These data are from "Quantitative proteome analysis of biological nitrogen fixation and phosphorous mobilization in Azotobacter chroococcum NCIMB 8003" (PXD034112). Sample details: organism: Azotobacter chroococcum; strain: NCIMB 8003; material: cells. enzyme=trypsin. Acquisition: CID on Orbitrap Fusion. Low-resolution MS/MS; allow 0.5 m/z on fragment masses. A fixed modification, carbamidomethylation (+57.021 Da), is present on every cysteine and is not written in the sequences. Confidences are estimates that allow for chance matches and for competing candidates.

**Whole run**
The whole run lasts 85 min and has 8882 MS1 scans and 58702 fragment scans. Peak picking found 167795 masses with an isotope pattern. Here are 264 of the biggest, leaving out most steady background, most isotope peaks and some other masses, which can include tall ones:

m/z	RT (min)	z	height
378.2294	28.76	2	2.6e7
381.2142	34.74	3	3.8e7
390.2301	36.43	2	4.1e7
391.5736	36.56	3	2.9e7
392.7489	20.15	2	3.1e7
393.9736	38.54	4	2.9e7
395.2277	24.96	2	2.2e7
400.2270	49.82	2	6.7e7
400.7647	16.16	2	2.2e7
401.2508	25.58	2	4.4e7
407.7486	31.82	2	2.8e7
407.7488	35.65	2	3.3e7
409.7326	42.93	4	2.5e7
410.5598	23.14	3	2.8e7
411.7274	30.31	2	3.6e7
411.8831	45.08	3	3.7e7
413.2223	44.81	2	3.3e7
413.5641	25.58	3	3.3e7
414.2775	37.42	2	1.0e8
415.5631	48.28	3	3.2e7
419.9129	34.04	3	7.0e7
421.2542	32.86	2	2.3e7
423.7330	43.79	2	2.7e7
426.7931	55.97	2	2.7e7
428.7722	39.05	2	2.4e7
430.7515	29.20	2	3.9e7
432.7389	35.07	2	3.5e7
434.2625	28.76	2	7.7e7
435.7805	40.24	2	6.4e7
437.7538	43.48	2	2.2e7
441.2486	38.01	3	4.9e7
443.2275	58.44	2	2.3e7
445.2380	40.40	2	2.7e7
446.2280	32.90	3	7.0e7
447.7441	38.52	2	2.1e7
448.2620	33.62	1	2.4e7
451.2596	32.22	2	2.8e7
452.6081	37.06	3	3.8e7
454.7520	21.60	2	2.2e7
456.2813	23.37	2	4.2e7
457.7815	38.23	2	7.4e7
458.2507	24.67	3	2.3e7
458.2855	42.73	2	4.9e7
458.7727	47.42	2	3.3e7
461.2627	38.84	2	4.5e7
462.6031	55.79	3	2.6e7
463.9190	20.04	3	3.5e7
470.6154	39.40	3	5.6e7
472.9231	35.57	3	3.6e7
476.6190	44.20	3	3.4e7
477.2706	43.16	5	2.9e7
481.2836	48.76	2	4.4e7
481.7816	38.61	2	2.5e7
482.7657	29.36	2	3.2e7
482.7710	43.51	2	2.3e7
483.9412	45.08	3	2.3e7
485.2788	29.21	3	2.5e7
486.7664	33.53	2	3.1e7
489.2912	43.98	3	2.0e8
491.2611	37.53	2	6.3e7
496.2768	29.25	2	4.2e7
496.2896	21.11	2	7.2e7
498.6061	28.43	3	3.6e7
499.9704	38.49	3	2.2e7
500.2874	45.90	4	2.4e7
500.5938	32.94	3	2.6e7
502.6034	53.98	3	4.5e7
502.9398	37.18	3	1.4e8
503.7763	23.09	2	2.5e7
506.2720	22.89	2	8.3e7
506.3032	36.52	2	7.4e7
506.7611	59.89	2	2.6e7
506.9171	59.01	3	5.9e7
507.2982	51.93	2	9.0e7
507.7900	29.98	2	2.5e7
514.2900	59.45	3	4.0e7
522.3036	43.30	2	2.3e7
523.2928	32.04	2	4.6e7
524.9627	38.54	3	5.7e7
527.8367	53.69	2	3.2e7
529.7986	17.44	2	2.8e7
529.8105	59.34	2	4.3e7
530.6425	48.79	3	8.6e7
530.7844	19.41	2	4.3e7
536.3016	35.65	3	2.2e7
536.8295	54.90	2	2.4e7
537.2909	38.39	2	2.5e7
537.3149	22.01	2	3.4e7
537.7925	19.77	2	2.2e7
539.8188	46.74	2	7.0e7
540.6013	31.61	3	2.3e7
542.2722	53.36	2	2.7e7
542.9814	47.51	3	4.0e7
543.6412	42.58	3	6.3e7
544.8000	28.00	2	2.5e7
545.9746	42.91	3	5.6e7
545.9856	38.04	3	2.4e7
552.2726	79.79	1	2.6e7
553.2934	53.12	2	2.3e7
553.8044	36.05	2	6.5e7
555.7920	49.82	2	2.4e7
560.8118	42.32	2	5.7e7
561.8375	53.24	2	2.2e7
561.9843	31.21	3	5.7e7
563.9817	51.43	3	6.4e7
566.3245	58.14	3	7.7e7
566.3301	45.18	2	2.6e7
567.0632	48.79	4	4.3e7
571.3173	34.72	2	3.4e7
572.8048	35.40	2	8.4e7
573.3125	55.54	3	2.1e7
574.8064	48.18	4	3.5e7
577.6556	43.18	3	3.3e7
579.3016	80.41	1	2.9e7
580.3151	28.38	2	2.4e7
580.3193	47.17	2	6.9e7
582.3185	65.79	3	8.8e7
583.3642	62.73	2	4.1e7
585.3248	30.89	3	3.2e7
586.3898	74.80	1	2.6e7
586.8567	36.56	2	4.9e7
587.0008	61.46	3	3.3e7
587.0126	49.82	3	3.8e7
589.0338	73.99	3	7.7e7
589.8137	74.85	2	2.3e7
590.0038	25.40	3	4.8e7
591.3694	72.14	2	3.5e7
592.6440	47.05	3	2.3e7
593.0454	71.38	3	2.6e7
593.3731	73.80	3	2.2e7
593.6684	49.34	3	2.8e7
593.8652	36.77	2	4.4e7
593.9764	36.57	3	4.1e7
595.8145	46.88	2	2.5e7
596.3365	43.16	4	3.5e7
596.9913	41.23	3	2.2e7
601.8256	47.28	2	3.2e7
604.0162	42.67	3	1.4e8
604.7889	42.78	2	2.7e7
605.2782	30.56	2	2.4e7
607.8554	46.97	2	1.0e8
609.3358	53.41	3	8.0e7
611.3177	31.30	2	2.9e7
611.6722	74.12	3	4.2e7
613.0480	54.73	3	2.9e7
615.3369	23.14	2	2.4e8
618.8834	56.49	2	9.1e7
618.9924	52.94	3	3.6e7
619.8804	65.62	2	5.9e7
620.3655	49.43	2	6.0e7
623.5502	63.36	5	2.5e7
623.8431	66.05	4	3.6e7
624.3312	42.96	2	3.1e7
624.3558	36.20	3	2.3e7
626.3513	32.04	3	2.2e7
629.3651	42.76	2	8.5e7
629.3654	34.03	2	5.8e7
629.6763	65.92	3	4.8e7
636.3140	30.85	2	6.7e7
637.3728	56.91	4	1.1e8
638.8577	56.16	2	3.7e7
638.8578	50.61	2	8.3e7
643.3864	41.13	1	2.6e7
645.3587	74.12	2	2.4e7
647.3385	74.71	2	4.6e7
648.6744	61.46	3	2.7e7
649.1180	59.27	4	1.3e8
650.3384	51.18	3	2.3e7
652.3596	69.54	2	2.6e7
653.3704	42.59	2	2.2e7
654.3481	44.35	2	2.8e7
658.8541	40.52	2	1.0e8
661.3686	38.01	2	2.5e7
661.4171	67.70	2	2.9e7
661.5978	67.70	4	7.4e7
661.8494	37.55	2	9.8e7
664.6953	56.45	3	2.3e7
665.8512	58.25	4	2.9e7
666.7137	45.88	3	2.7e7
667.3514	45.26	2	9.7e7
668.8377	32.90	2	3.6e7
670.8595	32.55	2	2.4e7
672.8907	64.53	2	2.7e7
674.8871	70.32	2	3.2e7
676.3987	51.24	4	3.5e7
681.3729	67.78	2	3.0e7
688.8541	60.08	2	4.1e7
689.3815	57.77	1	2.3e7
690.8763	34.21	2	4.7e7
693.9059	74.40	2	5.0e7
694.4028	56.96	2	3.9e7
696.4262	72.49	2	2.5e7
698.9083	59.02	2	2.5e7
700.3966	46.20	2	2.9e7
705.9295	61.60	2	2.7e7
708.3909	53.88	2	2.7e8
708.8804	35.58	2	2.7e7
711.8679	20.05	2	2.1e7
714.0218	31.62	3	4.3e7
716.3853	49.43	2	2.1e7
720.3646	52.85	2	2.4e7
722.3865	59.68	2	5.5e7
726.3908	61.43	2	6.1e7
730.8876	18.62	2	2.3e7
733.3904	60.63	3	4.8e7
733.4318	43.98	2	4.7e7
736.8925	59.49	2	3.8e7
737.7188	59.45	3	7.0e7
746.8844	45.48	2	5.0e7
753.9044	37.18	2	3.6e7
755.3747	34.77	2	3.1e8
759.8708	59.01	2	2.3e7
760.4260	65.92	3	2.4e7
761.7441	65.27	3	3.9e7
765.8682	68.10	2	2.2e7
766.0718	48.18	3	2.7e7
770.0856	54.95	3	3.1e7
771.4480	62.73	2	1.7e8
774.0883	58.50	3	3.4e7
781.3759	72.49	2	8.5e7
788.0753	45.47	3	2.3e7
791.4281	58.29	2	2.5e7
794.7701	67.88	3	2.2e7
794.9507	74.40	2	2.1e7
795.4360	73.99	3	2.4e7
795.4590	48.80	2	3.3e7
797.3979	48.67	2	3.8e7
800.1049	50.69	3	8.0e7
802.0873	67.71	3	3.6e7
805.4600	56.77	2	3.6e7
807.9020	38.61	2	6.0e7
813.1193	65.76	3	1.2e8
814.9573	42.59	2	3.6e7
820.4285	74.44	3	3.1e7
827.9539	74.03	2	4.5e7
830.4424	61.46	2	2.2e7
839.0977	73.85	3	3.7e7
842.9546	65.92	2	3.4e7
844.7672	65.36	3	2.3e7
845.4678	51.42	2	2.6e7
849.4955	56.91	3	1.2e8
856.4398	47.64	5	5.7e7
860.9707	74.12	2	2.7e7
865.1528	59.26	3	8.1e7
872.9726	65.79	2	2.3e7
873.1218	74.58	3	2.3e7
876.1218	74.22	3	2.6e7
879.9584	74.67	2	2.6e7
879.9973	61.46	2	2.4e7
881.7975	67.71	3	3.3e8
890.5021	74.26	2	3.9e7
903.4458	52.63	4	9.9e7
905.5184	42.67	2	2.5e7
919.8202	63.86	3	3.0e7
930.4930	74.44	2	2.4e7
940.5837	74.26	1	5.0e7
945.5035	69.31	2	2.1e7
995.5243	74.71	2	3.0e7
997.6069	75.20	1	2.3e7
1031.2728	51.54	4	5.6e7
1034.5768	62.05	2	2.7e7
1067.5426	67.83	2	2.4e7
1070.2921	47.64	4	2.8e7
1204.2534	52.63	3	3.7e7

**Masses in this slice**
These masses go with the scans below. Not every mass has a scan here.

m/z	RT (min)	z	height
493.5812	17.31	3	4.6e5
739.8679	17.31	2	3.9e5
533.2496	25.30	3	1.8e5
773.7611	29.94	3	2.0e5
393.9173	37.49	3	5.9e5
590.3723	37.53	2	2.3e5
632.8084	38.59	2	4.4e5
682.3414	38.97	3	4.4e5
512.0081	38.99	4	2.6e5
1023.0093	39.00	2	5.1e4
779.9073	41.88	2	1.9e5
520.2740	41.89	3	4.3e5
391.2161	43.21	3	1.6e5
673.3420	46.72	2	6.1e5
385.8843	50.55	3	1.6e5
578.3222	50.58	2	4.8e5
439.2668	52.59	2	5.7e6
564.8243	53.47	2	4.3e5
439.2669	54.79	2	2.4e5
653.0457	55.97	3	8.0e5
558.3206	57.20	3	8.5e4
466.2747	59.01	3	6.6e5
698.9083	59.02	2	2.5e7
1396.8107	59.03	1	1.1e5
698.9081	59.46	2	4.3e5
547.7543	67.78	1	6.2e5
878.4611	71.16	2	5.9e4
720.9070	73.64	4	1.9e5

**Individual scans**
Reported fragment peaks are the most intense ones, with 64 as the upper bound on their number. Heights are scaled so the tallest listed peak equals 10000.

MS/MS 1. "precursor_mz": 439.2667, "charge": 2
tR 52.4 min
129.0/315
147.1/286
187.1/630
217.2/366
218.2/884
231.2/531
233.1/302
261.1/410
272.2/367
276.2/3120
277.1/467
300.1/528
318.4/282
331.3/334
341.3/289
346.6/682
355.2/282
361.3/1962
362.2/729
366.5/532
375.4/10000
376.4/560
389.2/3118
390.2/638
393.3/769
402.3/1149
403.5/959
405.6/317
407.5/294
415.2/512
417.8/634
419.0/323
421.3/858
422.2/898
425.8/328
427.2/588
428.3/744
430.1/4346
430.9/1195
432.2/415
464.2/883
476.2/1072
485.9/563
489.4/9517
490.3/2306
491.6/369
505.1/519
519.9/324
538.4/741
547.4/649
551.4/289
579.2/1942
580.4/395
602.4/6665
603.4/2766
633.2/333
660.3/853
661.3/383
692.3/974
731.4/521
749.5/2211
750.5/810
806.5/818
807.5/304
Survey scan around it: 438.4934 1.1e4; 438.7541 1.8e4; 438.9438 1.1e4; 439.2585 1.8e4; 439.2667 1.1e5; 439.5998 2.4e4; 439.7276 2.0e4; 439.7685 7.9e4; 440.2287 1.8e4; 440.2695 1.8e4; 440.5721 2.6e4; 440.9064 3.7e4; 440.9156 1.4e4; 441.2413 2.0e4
Matched peaks: 129.0 = b2, 147.1 = y1, 218.2 = y2, 276.2 = b3, 331.3 = y3, 361.3 = a4, 375.4 = y7++, 389.2 = b4, 390.2 = b4 13C, 402.3 = y4, 430.1 = precursor-H2O++, 476.2 = b5, 489.4 = y5, 490.3 = y5 13C, 547.4 = b6, 602.4 = y6, 603.4 = y6 13C, 660.3 = b7, 661.3 = b7 13C, 731.4 = b8, 749.5 = y7, 750.5 = y7 13C, 806.5 = y8, 807.5 = y8 13C
Leading candidate: AGFLSAIAK
Probability correct: 0.50
Could also be: AGFLSALAK (confidence 0.50)
Leucine and isoleucine cannot be told apart here.

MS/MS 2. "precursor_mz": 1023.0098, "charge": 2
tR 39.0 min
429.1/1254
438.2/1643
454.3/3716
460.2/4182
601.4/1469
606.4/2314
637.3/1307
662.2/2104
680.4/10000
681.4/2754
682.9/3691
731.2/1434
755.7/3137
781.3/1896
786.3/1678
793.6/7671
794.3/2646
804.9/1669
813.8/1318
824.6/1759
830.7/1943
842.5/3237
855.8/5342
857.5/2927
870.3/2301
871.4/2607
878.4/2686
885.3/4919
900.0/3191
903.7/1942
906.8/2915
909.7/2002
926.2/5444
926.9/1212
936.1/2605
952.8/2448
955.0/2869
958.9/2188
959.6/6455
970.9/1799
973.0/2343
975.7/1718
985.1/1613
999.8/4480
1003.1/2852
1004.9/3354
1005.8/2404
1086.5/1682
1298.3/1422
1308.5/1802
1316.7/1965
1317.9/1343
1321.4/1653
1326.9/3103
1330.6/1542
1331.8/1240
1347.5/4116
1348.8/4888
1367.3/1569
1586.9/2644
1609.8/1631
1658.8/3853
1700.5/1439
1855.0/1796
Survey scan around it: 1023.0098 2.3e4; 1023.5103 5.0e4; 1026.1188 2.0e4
Matched peaks: 454.3 = y4, 460.2 = b4, 680.4 = y6, 681.4 = y6 13C, 781.3 = y7, 793.6 = y14++, 830.7 = b7, 906.8 = b16++ or y16-H2O++, 959.6 = b8, 1086.5 = y10, 1316.7 = y12
Leading candidate: SKEDLRTEFGTTPEGYSK
Probability correct: 0.99

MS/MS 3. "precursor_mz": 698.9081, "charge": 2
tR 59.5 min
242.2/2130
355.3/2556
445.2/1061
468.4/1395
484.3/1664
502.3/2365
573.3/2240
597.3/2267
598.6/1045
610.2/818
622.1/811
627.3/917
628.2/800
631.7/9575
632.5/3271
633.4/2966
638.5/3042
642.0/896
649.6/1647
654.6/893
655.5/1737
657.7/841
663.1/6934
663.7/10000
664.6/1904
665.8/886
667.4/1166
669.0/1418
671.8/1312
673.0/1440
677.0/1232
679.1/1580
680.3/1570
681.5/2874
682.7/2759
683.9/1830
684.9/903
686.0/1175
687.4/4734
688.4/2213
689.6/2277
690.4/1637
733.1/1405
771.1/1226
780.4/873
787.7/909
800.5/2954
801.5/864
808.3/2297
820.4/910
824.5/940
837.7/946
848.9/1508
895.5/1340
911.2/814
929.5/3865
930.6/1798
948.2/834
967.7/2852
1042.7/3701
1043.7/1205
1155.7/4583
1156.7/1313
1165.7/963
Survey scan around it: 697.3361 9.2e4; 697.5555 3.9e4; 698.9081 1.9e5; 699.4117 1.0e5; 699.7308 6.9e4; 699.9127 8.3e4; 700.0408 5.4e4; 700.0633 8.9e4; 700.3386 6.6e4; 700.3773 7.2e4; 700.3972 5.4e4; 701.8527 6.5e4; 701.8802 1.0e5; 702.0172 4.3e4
Matched peaks: 242.2 = b2, 355.3 = b3, 445.2 = y4, 468.4 = b4, 484.3 = y5-H2O, 502.3 = y5, 573.3 = y6, 597.3 = b5, 687.4 = y7, 688.4 = y7 13C, 800.5 = y8, 801.5 = y8 13C, 824.5 = b7, 895.5 = b8, 929.5 = y9, 930.6 = y9 13C, 1042.7 = y10, 1043.7 = y10 13C, 1155.7 = y11, 1156.7 = y11 13C, 1165.7 = b11
Leading candidate: IQIIELNAGNVGR
Probability correct: 0.99

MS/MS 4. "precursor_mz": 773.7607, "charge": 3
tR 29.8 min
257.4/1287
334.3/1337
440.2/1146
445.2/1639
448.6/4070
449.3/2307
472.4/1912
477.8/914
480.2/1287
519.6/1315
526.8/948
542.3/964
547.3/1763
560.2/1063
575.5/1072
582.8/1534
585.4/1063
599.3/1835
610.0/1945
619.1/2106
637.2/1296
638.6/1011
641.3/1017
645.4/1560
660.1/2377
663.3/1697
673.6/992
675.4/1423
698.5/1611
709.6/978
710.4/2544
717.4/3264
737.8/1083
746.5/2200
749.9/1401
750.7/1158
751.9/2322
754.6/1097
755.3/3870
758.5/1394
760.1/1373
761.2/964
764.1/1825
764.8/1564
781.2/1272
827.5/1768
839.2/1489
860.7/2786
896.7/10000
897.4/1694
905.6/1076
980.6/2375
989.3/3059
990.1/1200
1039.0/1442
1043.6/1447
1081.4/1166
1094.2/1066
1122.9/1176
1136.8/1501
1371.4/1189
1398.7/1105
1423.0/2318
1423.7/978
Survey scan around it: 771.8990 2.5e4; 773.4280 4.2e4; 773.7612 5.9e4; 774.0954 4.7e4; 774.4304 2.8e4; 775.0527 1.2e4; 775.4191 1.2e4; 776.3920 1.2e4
Matched peaks: 448.6 = y8++, 599.3 = b6, 610.0 = b12-H2O++, 619.1 = b12++, 641.3 = y12++, 660.1 = y18+++, 698.5 = b7, 746.5 = y14++, 754.6 = y21+++, 827.5 = b8, 860.7 = y16++, 896.7 = y8, 989.3 = y18++, 1039.0 = y19++, 1423.0 = b14
Leading candidate: GGKVQEVEPNVVADPPKKPDSK at M+1
Probability correct: 0.55
Could also be: GGKVQEVEPN(+0.98)VVADPPKKPDSK (confidence 0.10); something else (confidence 0.35)
The 1 Da shift has two readings: isotope or deamidation.

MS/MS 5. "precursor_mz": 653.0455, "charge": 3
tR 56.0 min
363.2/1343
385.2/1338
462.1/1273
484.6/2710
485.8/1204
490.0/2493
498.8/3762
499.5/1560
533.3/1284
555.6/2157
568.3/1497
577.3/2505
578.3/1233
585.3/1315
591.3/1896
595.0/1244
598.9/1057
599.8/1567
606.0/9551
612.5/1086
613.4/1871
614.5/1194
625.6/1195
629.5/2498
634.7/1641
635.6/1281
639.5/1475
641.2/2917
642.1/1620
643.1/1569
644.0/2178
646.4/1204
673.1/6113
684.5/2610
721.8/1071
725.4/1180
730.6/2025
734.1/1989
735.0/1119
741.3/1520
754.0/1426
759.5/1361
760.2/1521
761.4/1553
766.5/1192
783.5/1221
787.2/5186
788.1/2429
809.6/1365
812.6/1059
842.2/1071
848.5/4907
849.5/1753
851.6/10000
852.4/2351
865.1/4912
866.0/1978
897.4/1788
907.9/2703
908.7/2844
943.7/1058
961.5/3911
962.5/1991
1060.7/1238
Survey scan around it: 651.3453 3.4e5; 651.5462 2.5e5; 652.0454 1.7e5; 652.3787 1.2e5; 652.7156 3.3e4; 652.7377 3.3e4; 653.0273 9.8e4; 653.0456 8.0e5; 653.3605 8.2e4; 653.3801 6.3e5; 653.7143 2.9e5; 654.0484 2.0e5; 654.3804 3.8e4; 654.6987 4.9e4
Matched peaks: 363.2 = y3, 385.2 = b4, 462.1 = y4, 498.8 = b9++, 533.3 = y5, 555.6 = b10++, 595.0 = y11++, 598.9 = b11++, 606.0 = y16+++, 613.4 = b6, 646.4 = y6, 673.1 = y12++, 730.6 = y13++, 761.4 = y7, 787.2 = y14++, 848.5 = y8, 849.5 = y8 13C, 851.6 = y15++, 897.4 = b8, 907.9 = y16++, 943.7 = y17++, 961.5 = y9, 962.5 = y9 13C, 1060.7 = y10
Leading candidate: AAIEIDRKVLSDLAVSEK
Probability correct: 0.99

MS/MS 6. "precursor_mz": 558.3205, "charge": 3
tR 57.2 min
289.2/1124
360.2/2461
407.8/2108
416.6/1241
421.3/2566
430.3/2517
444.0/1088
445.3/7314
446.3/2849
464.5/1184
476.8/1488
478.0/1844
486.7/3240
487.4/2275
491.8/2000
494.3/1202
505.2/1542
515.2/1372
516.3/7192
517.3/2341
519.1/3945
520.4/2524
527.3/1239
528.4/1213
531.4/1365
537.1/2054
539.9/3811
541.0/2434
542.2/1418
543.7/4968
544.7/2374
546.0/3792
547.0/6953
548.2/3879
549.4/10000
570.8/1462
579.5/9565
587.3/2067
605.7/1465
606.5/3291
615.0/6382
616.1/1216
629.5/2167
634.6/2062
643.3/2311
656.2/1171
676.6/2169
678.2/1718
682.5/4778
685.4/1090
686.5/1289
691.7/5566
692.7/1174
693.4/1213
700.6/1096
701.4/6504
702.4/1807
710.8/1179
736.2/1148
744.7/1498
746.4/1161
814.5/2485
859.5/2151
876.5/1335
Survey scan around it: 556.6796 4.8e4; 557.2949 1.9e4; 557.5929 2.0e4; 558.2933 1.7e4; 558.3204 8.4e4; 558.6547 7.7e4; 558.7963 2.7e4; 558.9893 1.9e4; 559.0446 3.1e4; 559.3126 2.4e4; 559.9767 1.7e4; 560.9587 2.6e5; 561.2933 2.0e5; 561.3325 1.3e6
Matched peaks: 289.2 = y2, 407.8 = y8++, 430.3 = b8++, 445.3 = y4, 446.3 = y4 13C, 464.5 = y9++, 486.7 = b9++, 516.3 = y5, 517.3 = y5 13C, 531.4 = b5, 543.7 = b10++, 579.5 = b11++, 587.3 = y6, 615.0 = b12++, 643.3 = b13++, 685.4 = y14++, 701.4 = y7, 702.4 = y7 13C, 746.4 = b7, 814.5 = y8, 859.5 = b8
Leading candidate: RFGGLNTLINAAGVNR
Probability correct: 0.99

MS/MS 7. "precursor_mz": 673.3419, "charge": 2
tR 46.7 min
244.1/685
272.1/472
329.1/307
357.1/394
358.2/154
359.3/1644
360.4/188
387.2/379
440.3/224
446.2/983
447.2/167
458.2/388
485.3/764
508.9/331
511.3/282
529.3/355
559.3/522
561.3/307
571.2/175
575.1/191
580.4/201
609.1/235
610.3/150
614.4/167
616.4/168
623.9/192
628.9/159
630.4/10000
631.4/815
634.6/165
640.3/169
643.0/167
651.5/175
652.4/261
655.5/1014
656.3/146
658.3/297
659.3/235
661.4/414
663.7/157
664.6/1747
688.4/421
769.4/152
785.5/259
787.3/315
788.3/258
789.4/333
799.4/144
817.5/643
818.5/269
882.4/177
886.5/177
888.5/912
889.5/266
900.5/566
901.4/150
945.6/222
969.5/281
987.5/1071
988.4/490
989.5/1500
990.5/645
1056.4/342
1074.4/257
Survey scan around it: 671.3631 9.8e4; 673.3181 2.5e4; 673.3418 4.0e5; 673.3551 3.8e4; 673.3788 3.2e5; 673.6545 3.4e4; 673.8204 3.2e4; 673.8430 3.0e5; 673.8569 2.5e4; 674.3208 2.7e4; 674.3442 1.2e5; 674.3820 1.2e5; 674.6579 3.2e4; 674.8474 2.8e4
Matched peaks: 244.1 = b3, 272.1 = y2, 357.1 = b4, 359.3 = y3, 360.4 = y3 13C, 440.3 = b5-H2O, 446.2 = y4, 447.2 = y4 13C, 458.2 = b5, 511.3 = b6-H2O, 529.3 = b6, 559.3 = y5, 580.4 = y11++, 630.4 = a7, 658.3 = b7, 664.6 = precursor-H2O++, 688.4 = y6, 787.3 = b8, 817.5 = y7, 818.5 = y7 13C, 888.5 = y8, 889.5 = y8 13C, 900.5 = b9, 901.4 = b9 13C, 969.5 = b10-H2O, 987.5 = b10, 988.4 = b10 13C, 989.5 = y9, 990.5 = y9 13C, 1074.4 = b11
Leading candidate: DAGLTAEEISSPR
Probability correct: 0.99

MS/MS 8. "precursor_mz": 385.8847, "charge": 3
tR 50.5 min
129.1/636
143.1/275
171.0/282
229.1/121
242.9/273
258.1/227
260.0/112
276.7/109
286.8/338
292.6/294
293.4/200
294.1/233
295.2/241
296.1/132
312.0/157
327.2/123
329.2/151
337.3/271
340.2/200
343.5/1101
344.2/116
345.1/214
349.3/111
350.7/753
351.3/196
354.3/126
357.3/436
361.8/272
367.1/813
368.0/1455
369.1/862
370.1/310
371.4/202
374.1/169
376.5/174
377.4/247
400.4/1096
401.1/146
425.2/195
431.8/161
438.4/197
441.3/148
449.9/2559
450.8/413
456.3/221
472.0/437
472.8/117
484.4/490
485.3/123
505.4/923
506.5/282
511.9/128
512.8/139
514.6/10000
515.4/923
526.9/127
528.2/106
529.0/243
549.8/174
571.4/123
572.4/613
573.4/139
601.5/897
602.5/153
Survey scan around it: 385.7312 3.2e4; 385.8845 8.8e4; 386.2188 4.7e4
Matched peaks: 129.1 = b2, 258.1 = b3, 294.1 = y2, 343.5 = y8+++, 367.1 = y9+++, 400.4 = y6++, 449.9 = y7++, 456.3 = b5, 505.4 = b9++ or y8-H2O++, 514.6 = y8++, 572.4 = y4, 573.4 = y4 13C
Leading candidate: GAEVVKFMFK
Probability correct: 0.99

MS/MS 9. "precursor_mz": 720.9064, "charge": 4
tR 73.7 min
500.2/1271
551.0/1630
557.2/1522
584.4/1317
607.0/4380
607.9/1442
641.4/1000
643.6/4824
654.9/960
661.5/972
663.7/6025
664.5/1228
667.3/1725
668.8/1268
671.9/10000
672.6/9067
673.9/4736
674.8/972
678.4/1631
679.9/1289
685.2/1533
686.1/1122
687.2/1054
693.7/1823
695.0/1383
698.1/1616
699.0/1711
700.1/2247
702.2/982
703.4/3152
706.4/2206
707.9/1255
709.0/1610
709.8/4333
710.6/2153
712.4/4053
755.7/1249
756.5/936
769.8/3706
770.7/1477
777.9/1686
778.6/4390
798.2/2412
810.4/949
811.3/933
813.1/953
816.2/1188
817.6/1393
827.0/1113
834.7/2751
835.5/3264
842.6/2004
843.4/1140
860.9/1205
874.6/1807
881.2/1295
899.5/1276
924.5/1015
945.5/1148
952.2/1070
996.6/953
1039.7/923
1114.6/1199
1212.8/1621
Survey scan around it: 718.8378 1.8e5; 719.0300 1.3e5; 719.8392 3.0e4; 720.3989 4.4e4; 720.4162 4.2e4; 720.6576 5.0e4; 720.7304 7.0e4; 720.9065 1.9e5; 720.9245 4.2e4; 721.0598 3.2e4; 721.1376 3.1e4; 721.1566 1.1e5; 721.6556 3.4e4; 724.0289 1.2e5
Matched peaks: 607.0 = b12++, 643.6 = y11++, 663.7 = b13++, 671.9 = y12++, 712.4 = y6, 769.8 = b15++, 777.9 = y14++, 798.2 = b16++, 834.7 = y15++
Leading candidate: DAGIDVGKIDEVILVGGQTRMPLVQQK at M+1
Probability correct: 0.90

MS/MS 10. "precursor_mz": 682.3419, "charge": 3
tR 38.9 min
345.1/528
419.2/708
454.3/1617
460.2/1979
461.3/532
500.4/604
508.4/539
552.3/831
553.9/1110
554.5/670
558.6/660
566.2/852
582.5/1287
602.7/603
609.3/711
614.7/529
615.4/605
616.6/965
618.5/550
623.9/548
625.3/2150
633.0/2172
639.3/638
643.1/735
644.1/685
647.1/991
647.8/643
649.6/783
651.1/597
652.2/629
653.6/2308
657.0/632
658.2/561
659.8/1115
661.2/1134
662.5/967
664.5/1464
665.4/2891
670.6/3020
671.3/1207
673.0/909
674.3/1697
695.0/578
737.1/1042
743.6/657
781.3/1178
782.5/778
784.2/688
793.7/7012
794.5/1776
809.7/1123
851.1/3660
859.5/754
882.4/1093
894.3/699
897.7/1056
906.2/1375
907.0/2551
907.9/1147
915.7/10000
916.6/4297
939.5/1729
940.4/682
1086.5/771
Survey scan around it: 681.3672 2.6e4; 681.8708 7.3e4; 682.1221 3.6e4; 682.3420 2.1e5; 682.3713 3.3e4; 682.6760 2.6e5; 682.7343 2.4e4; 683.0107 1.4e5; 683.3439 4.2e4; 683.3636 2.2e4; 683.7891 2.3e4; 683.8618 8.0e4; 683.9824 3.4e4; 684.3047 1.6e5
Same neutral mass as scan 2, in a different charge state and at about the same time. Recurring here: scan 2's b4, y4, y7, y10 and y14++.
Matched peaks: 345.1 = b3, 454.3 = y4, 460.2 = b4, 461.3 = b4 13C, 553.9 = b9++, 566.2 = y5-NH3, 582.5 = b10++, 633.0 = b11++, 653.6 = y17+++, 737.1 = y13++, 781.3 = y7, 793.7 = y14++, 851.1 = y15++, 882.4 = y8, 915.7 = y16++, 939.5 = y9, 940.4 = y9 13C, 1086.5 = y10
Leading candidate: SKEDLRTEFGTTPEGYSK
Probability correct: 0.99

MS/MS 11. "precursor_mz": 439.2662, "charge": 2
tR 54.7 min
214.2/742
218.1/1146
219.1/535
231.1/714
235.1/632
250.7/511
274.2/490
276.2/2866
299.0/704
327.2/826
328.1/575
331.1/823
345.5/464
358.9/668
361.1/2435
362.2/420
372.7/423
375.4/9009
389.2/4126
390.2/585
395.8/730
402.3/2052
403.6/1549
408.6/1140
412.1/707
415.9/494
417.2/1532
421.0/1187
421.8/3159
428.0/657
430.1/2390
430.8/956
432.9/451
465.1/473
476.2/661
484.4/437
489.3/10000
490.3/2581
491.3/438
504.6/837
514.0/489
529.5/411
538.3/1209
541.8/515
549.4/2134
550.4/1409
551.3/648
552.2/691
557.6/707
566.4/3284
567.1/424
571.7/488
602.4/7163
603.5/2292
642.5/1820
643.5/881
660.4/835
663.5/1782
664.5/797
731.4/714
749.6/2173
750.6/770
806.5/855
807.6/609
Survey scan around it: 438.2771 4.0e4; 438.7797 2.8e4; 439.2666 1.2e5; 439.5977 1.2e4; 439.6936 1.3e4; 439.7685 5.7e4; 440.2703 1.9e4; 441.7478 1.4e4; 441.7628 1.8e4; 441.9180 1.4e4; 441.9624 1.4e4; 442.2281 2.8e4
Matched peaks: 218.1 = y2, 276.2 = b3, 375.4 = y7++, 389.2 = b4, 390.2 = b4 13C, 402.3 = y4, 430.1 = precursor-H2O++, 476.2 = b5, 489.3 = y5, 490.3 = y5 13C, 602.4 = y6, 603.5 = y6 13C, 642.5 = b7-H2O, 643.5 = b7-H2O 13C, 660.4 = b7, 731.4 = b8, 749.6 = y7, 750.6 = y7 13C, 806.5 = y8
Leading candidate: AGFLSAIAK
Probability correct: 0.50
Could also be: AGFLSALAK (confidence 0.50)
Leucine and isoleucine cannot be told apart here.

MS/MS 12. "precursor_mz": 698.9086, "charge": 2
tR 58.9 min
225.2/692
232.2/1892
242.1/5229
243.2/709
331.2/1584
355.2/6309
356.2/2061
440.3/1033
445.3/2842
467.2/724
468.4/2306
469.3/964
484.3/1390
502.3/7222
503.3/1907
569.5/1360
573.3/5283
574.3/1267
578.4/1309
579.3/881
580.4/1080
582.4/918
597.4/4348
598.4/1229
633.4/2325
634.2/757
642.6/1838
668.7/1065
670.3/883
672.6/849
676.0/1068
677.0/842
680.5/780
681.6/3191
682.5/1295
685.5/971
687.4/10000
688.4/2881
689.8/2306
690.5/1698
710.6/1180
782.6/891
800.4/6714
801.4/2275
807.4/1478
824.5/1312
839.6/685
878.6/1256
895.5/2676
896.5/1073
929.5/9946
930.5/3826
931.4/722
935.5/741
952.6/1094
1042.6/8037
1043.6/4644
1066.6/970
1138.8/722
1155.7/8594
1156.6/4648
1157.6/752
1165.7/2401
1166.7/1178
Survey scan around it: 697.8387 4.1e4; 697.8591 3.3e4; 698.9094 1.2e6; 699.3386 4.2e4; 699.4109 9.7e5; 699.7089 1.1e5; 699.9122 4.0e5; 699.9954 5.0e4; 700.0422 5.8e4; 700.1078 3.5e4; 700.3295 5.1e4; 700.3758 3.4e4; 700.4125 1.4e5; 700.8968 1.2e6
Same precursor as scan 3. The peaks in common include scan 3's y4, y5, y6, y7, y8, y9, y10 and y11.
Matched peaks: 225.2 = b2-NH3, 232.2 = y2, 242.1 = b2, 331.2 = y3, 355.2 = b3, 356.2 = b3 13C, 440.3 = a4, 445.3 = y4, 468.4 = b4, 469.3 = b4 13C, 484.3 = y5-H2O, 502.3 = y5, 503.3 = y5 13C, 569.5 = y11-H2O++ or a5, 573.3 = y6, 574.3 = y6 13C, 578.4 = y11++, 580.4 = b5-NH3, 597.4 = b5, 598.4 = b5 13C, 642.6 = y12++, 670.3 = y7-NH3, 687.4 = y7, 688.4 = y7 13C, 689.8 = precursor-H2O++, 710.6 = b6, 800.4 = y8, 801.4 = y8 13C, 807.4 = b7-NH3, 824.5 = b7, 878.6 = b8-NH3, 895.5 = b8, 896.5 = b8 13C, 929.5 = y9, 930.5 = y9 13C, 935.5 = b9-NH3, 952.6 = b9, 1042.6 = y10, 1043.6 = y10 13C, 1066.6 = b10, 1155.7 = y11, 1156.6 = y11 13C, 1165.7 = b11, 1166.7 = b11 13C
Leading candidate: IQIIELNAGNVGR
Probability correct: 0.99

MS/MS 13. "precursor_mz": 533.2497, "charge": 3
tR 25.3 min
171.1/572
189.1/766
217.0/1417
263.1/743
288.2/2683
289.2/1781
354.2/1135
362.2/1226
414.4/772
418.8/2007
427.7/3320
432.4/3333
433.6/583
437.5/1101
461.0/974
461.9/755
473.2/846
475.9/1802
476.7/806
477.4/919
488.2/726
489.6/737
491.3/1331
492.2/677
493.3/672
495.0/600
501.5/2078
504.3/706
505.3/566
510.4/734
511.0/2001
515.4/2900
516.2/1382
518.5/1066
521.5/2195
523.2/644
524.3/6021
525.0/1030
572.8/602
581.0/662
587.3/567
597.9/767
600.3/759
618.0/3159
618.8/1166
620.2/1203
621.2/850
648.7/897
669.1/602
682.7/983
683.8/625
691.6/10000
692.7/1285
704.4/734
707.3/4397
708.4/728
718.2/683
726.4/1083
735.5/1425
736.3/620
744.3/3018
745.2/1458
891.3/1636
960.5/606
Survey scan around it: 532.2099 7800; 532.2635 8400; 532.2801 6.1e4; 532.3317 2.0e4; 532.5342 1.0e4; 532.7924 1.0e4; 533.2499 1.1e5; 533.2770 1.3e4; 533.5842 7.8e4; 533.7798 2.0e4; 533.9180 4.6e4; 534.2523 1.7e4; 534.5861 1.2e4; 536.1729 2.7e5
Matched peaks: 189.1 = a2, 217.0 = b2, 354.2 = y6++, 362.2 = y3, 418.8 = y7-H2O++, 427.7 = y7++, 473.2 = a4 or y4-H2O, 489.6 = b8++, 491.3 = y4, 618.0 = y10++, 620.2 = y5, 691.6 = y11++, 707.3 = y6, 708.4 = y6 13C, 726.4 = b12++, 744.3 = b6, 745.2 = b6 13C, 891.3 = b7
Leading candidate: SEFHQDFSEEKSK
Probability correct: 0.99

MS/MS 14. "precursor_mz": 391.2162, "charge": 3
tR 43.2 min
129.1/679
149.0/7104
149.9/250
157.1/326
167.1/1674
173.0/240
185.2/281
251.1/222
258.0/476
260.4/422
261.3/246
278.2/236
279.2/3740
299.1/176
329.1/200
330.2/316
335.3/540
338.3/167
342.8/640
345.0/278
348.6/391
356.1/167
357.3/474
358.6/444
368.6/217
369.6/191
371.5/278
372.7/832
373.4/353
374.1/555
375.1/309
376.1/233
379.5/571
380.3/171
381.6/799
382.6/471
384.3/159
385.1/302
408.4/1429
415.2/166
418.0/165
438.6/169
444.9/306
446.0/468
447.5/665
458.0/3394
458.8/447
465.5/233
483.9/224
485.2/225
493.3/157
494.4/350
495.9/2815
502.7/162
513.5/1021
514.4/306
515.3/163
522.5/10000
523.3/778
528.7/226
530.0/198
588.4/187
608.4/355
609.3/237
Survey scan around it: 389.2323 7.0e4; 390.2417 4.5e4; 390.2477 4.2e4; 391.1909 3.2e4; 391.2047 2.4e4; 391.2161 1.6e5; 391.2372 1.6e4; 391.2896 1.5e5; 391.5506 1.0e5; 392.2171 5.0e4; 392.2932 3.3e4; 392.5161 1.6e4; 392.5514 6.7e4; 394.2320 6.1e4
Against scan 8, this peptide measures about 15.99 Da heavier. Moved by the same mass, divided by the ion's charge: scan 8's y6++ to 408.4, y7++ to 458.0, y8++ to 522.5, y9+++ to 372.7.
Matched peaks: 372.7 = y9+++, 408.4 = y6++, 458.0 = y7++, 513.5 = b9++ or y8-H2O++, 522.5 = y8++
Leading candidate: GAEVVKFM(+15.99)FK
Probability correct: 0.95

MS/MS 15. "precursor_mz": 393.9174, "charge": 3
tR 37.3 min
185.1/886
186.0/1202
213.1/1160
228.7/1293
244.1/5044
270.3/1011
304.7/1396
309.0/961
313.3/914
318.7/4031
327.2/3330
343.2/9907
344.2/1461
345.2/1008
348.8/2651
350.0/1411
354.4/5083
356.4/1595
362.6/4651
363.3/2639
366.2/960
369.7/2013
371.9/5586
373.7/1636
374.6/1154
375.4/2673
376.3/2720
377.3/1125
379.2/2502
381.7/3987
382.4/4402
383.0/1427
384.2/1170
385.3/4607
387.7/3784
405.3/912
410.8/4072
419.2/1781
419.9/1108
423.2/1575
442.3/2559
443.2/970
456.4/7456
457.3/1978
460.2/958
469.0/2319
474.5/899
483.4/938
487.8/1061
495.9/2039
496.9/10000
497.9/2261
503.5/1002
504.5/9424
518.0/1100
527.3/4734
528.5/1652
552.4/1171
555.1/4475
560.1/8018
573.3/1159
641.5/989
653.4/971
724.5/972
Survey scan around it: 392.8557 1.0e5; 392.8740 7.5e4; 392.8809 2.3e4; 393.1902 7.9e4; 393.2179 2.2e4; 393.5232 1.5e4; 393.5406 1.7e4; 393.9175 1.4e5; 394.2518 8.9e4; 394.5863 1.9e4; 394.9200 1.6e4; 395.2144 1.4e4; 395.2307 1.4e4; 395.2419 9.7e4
Matched peaks: 244.1 = y2, 270.3 = b5++, 327.2 = b6++, 343.2 = y3, 362.6 = b7++, 369.7 = y7++, 419.2 = b8++, 442.3 = b4, 443.2 = b4 13C, 456.4 = y4, 457.3 = y4 13C, 469.0 = b9++, 504.5 = y9++, 527.3 = y5, 528.5 = y5 13C, 555.1 = y10++, 641.5 = y6, 653.4 = b6
Leading candidate: ATRLPNALVPK
Probability correct: 0.99

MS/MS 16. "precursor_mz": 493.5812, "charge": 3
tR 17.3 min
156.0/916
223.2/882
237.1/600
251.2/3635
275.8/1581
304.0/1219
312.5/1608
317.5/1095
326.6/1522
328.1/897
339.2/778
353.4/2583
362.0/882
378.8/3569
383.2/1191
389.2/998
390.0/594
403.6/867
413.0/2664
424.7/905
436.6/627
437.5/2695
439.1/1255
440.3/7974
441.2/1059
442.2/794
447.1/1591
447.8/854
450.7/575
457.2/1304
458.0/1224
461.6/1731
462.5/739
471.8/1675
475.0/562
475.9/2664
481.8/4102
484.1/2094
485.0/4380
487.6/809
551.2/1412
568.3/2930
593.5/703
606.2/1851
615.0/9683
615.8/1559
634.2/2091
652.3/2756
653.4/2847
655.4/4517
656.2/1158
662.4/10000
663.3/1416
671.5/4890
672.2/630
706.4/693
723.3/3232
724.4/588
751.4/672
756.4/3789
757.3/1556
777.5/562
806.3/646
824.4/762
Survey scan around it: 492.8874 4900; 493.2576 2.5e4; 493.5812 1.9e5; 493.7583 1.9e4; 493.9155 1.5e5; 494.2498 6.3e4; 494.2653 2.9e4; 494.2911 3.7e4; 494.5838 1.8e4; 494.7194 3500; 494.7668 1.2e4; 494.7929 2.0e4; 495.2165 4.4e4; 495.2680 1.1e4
Matched peaks: 156.0 = y1, 223.2 = a2, 251.2 = b2, 353.4 = b7-H2O++, 378.8 = y7++, 383.2 = y3, 413.0 = b8++, 440.3 = y4, 441.2 = y4 13C, 487.6 = precursor-H2O+++, 551.2 = b5, 568.3 = y5, 615.0 = y12++, 652.3 = b6, 653.4 = b13-H2O++, 655.4 = y6, 656.2 = y6 13C, 662.4 = b13++, 671.5 = y13++, 706.4 = b7-NH3, 723.3 = b7, 724.4 = b7 13C, 756.4 = y7, 757.3 = y7 13C, 824.4 = b8
Leading candidate: HLADNTATSQGARH
Probability correct: 0.99

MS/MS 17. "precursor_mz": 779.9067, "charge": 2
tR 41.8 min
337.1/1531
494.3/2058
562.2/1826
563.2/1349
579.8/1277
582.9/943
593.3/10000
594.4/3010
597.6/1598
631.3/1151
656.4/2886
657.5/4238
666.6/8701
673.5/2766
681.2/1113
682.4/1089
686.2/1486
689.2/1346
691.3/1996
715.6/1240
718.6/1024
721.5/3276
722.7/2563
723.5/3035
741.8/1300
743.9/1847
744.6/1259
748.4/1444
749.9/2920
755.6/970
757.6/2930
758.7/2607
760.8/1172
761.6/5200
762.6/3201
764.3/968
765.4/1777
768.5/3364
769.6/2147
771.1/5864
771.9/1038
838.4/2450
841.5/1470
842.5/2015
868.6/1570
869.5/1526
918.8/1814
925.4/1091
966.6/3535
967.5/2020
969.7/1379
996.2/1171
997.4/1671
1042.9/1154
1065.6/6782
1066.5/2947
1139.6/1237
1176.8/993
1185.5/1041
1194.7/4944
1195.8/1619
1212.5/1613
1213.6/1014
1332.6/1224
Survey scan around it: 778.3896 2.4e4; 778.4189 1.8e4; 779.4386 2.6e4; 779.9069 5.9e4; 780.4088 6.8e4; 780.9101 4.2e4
Matched peaks: 494.3 = b5, 562.2 = y6, 593.3 = b6, 594.4 = b6 13C, 666.6 = y12++, 691.3 = y7, 721.5 = b7, 771.1 = precursor-H2O++, 838.4 = y8, 868.6 = b8, 966.6 = y9, 967.5 = y9 13C, 997.4 = b9, 1065.6 = y10, 1194.7 = y11, 1195.8 = y11 13C, 1212.5 = b12, 1213.6 = b12 13C
Leading candidate: GGLHEVQFESGASLK
Probability correct: 0.99

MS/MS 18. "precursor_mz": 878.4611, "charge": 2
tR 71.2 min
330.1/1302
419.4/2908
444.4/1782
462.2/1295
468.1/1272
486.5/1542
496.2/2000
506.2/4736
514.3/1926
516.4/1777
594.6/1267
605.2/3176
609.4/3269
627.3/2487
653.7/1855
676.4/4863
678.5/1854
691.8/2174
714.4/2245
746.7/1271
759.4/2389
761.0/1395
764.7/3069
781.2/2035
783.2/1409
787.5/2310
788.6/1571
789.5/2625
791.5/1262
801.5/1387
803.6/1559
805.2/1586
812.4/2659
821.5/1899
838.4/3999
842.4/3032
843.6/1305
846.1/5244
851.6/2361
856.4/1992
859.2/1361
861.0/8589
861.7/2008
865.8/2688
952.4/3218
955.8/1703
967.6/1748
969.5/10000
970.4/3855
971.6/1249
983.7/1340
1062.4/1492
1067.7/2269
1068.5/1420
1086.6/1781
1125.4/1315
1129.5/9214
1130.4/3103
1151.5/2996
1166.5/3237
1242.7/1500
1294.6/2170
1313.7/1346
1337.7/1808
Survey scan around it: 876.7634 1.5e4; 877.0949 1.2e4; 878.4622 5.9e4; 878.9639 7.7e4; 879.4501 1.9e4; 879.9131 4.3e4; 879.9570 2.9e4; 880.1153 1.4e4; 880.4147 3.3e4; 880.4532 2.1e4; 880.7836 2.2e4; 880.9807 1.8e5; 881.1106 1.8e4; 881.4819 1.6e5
Matched peaks: 330.1 = b3, 496.2 = b5-H2O, 514.3 = b5, 516.4 = y4, 609.4 = b6-H2O, 627.3 = b6, 759.4 = a7, 787.5 = b7, 856.4 = b8-H2O, 969.5 = y9, 970.4 = y9 13C, 1129.5 = y10, 1130.4 = y10 13C, 1242.7 = y11, 1313.7 = y12
Leading candidate: TDLLALCSPGPDELVR
Probability correct: 0.95

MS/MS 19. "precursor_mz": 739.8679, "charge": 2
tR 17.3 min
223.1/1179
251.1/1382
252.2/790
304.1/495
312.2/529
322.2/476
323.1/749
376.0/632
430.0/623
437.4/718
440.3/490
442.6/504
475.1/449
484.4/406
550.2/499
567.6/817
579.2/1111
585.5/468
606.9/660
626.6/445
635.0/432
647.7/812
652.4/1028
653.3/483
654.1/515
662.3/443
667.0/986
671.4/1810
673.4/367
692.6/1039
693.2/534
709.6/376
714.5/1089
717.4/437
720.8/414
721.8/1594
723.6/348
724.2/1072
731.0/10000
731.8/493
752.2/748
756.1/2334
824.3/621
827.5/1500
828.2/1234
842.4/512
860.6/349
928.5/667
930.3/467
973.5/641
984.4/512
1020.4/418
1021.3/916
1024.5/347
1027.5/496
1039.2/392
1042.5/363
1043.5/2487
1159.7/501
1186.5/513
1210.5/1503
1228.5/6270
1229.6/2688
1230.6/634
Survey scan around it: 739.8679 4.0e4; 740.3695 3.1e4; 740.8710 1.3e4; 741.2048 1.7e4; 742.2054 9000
The same neutral mass as scan 16, in a different charge state and at about the same time. Shared peaks include scan 16's b2, b6, b8, y4, y7 and y13++.
Matched peaks: 223.1 = a2, 251.1 = b2, 304.1 = b3-H2O, 312.2 = y2, 322.2 = b3, 437.4 = b4, 440.3 = y4, 550.2 = y5-H2O, 579.2 = y11++, 652.4 = b6, 653.3 = b6 13C, 671.4 = y13++, 731.0 = precursor-H2O++, 756.1 = y7, 824.3 = b8, 827.5 = y8, 928.5 = y9, 1021.3 = b10-H2O, 1024.5 = y10-H2O, 1042.5 = y10, 1210.5 = y12-H2O, 1228.5 = y12, 1229.6 = y12 13C
Leading candidate: HLADNTATSQGARH
Probability correct: 0.99

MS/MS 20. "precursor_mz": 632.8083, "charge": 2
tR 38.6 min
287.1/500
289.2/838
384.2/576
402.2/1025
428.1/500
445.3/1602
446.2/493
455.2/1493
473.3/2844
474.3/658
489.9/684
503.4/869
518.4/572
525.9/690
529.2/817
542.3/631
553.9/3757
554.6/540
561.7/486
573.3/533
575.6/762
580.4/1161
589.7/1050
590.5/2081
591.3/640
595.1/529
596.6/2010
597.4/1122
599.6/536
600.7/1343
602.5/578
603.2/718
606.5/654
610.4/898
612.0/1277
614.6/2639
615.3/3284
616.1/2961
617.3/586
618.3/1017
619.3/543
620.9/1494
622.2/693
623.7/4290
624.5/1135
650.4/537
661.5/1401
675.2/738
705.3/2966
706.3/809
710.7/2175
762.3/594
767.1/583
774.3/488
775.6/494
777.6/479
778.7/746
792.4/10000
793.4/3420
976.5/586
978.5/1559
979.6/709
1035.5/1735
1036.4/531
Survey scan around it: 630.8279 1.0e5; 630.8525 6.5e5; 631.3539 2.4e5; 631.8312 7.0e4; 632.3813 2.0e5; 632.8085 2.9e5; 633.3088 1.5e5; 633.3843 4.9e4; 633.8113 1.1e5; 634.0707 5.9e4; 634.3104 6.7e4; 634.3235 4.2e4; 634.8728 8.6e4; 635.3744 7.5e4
Matched peaks: 287.1 = b4, 289.2 = y2, 384.2 = y3-H2O, 402.2 = y3, 445.3 = a5, 455.2 = b5-H2O, 473.3 = b5, 474.3 = b5 13C, 489.9 = y8++, 503.4 = y4, 518.4 = y9++, 542.3 = b6-H2O, 553.9 = y10++, 573.3 = y5-NH3, 597.4 = y11++, 623.7 = precursor-H2O++, 675.2 = b7, 705.3 = y6, 706.3 = y6 13C, 762.3 = b8, 792.4 = y7, 793.4 = y7 13C, 976.5 = b10, 978.5 = y8, 979.6 = y8 13C, 1035.5 = y9, 1036.4 = y9 13C
Leading candidate: ASAGWSDSTLNR
Probability correct: 0.99

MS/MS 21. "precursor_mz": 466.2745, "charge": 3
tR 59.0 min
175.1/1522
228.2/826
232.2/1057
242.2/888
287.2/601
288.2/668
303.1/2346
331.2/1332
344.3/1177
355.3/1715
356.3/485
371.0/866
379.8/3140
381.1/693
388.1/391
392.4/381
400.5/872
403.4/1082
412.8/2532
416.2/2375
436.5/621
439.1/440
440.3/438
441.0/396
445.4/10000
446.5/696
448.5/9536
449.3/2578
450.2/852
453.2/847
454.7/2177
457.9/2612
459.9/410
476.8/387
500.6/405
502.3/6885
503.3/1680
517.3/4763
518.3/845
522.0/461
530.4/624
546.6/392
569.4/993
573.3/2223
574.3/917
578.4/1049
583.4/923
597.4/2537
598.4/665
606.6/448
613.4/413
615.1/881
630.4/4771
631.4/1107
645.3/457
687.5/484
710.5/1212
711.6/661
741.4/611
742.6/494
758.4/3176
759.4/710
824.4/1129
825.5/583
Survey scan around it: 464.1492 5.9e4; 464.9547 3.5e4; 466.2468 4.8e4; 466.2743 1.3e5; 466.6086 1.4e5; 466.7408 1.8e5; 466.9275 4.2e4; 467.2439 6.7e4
The same neutral mass as scan 3, at another charge and at about the same time. The peaks in common include that scan's b2, b3, b5, b7, y4, y5, y6 and y7.
Matched peaks: 175.1 = y1, 232.2 = y2, 242.2 = b2, 287.2 = y6++, 331.2 = y3, 344.3 = y7++, 355.3 = b3, 356.3 = b3 13C, 412.8 = b7++, 445.4 = y4, 446.5 = y4 13C, 448.5 = b8++, 476.8 = b9++, 502.3 = y5, 503.3 = y5 13C, 522.0 = y10++, 569.4 = a5 or y11-H2O++, 573.3 = y6, 574.3 = y6 13C, 578.4 = y11++, 583.4 = b11++, 597.4 = b5, 598.4 = b5 13C, 687.5 = y7, 710.5 = b6, 711.6 = b6 13C, 824.4 = b7, 825.5 = b7 13C
Leading candidate: IQIIELNAGNVGR
Probability correct: 0.99

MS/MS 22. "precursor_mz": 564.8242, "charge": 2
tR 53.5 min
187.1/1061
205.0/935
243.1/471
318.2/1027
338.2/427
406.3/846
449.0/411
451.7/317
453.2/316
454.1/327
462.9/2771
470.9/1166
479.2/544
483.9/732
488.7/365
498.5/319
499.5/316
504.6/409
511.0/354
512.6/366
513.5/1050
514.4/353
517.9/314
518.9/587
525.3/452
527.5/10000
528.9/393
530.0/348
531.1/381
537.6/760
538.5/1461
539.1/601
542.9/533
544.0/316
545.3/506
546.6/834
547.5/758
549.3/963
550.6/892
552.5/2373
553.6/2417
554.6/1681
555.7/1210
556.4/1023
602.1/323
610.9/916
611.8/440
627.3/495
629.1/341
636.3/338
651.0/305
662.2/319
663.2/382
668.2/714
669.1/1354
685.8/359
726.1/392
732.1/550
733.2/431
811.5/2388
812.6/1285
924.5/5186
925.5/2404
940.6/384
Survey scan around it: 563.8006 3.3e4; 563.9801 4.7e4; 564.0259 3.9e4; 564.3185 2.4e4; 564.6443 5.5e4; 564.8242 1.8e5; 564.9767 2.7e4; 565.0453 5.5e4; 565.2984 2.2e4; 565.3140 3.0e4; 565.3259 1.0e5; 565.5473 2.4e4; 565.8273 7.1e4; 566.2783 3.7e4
Matched peaks: 187.1 = y2-H2O, 205.0 = y2, 318.2 = y3, 406.3 = b7++, 462.9 = b8++, 527.5 = b9++, 627.3 = b5, 811.5 = b7, 812.6 = b7 13C, 924.5 = b8, 925.5 = b8 13C
Leading candidate: IREVEALIEG
Probability correct: 0.70
Could also be: something else (confidence 0.30)

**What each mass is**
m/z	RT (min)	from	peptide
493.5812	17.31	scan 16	HLADNTATSQGARH
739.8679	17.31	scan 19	HLADNTATSQGARH
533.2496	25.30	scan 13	SEFHQDFSEEKSK
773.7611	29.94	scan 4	GGKVQEVEPNVVADPPKKPDSK at M+1 (uncertain)
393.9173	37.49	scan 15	ATRLPNALVPK
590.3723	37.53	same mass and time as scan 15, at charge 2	ATRLPNALVPK
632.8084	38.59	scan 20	ASAGWSDSTLNR
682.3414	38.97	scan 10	SKEDLRTEFGTTPEGYSK
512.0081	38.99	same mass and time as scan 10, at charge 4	SKEDLRTEFGTTPEGYSK
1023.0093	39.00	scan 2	SKEDLRTEFGTTPEGYSK
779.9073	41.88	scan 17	GGLHEVQFESGASLK
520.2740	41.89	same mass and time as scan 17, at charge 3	GGLHEVQFESGASLK
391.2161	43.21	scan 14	GAEVVKFM(+15.99)FK
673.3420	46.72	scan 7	DAGLTAEEISSPR
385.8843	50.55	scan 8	GAEVVKFMFK
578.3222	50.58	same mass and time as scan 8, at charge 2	GAEVVKFMFK
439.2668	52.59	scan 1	AGFLSAIAK (I or L uncertain)
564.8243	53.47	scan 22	IREVEALIEG (uncertain)
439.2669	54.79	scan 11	AGFLSAIAK (I or L uncertain)
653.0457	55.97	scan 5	AAIEIDRKVLSDLAVSEK
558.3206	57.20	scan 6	RFGGLNTLINAAGVNR
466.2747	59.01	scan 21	IQIIELNAGNVGR
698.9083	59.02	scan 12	IQIIELNAGNVGR
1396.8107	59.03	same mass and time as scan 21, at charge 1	IQIIELNAGNVGR
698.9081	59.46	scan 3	IQIIELNAGNVGR
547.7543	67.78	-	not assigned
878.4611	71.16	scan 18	TDLLALCSPGPDELVR
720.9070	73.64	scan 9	DAGIDVGKIDEVILVGGQTRMPLVQQK at M+1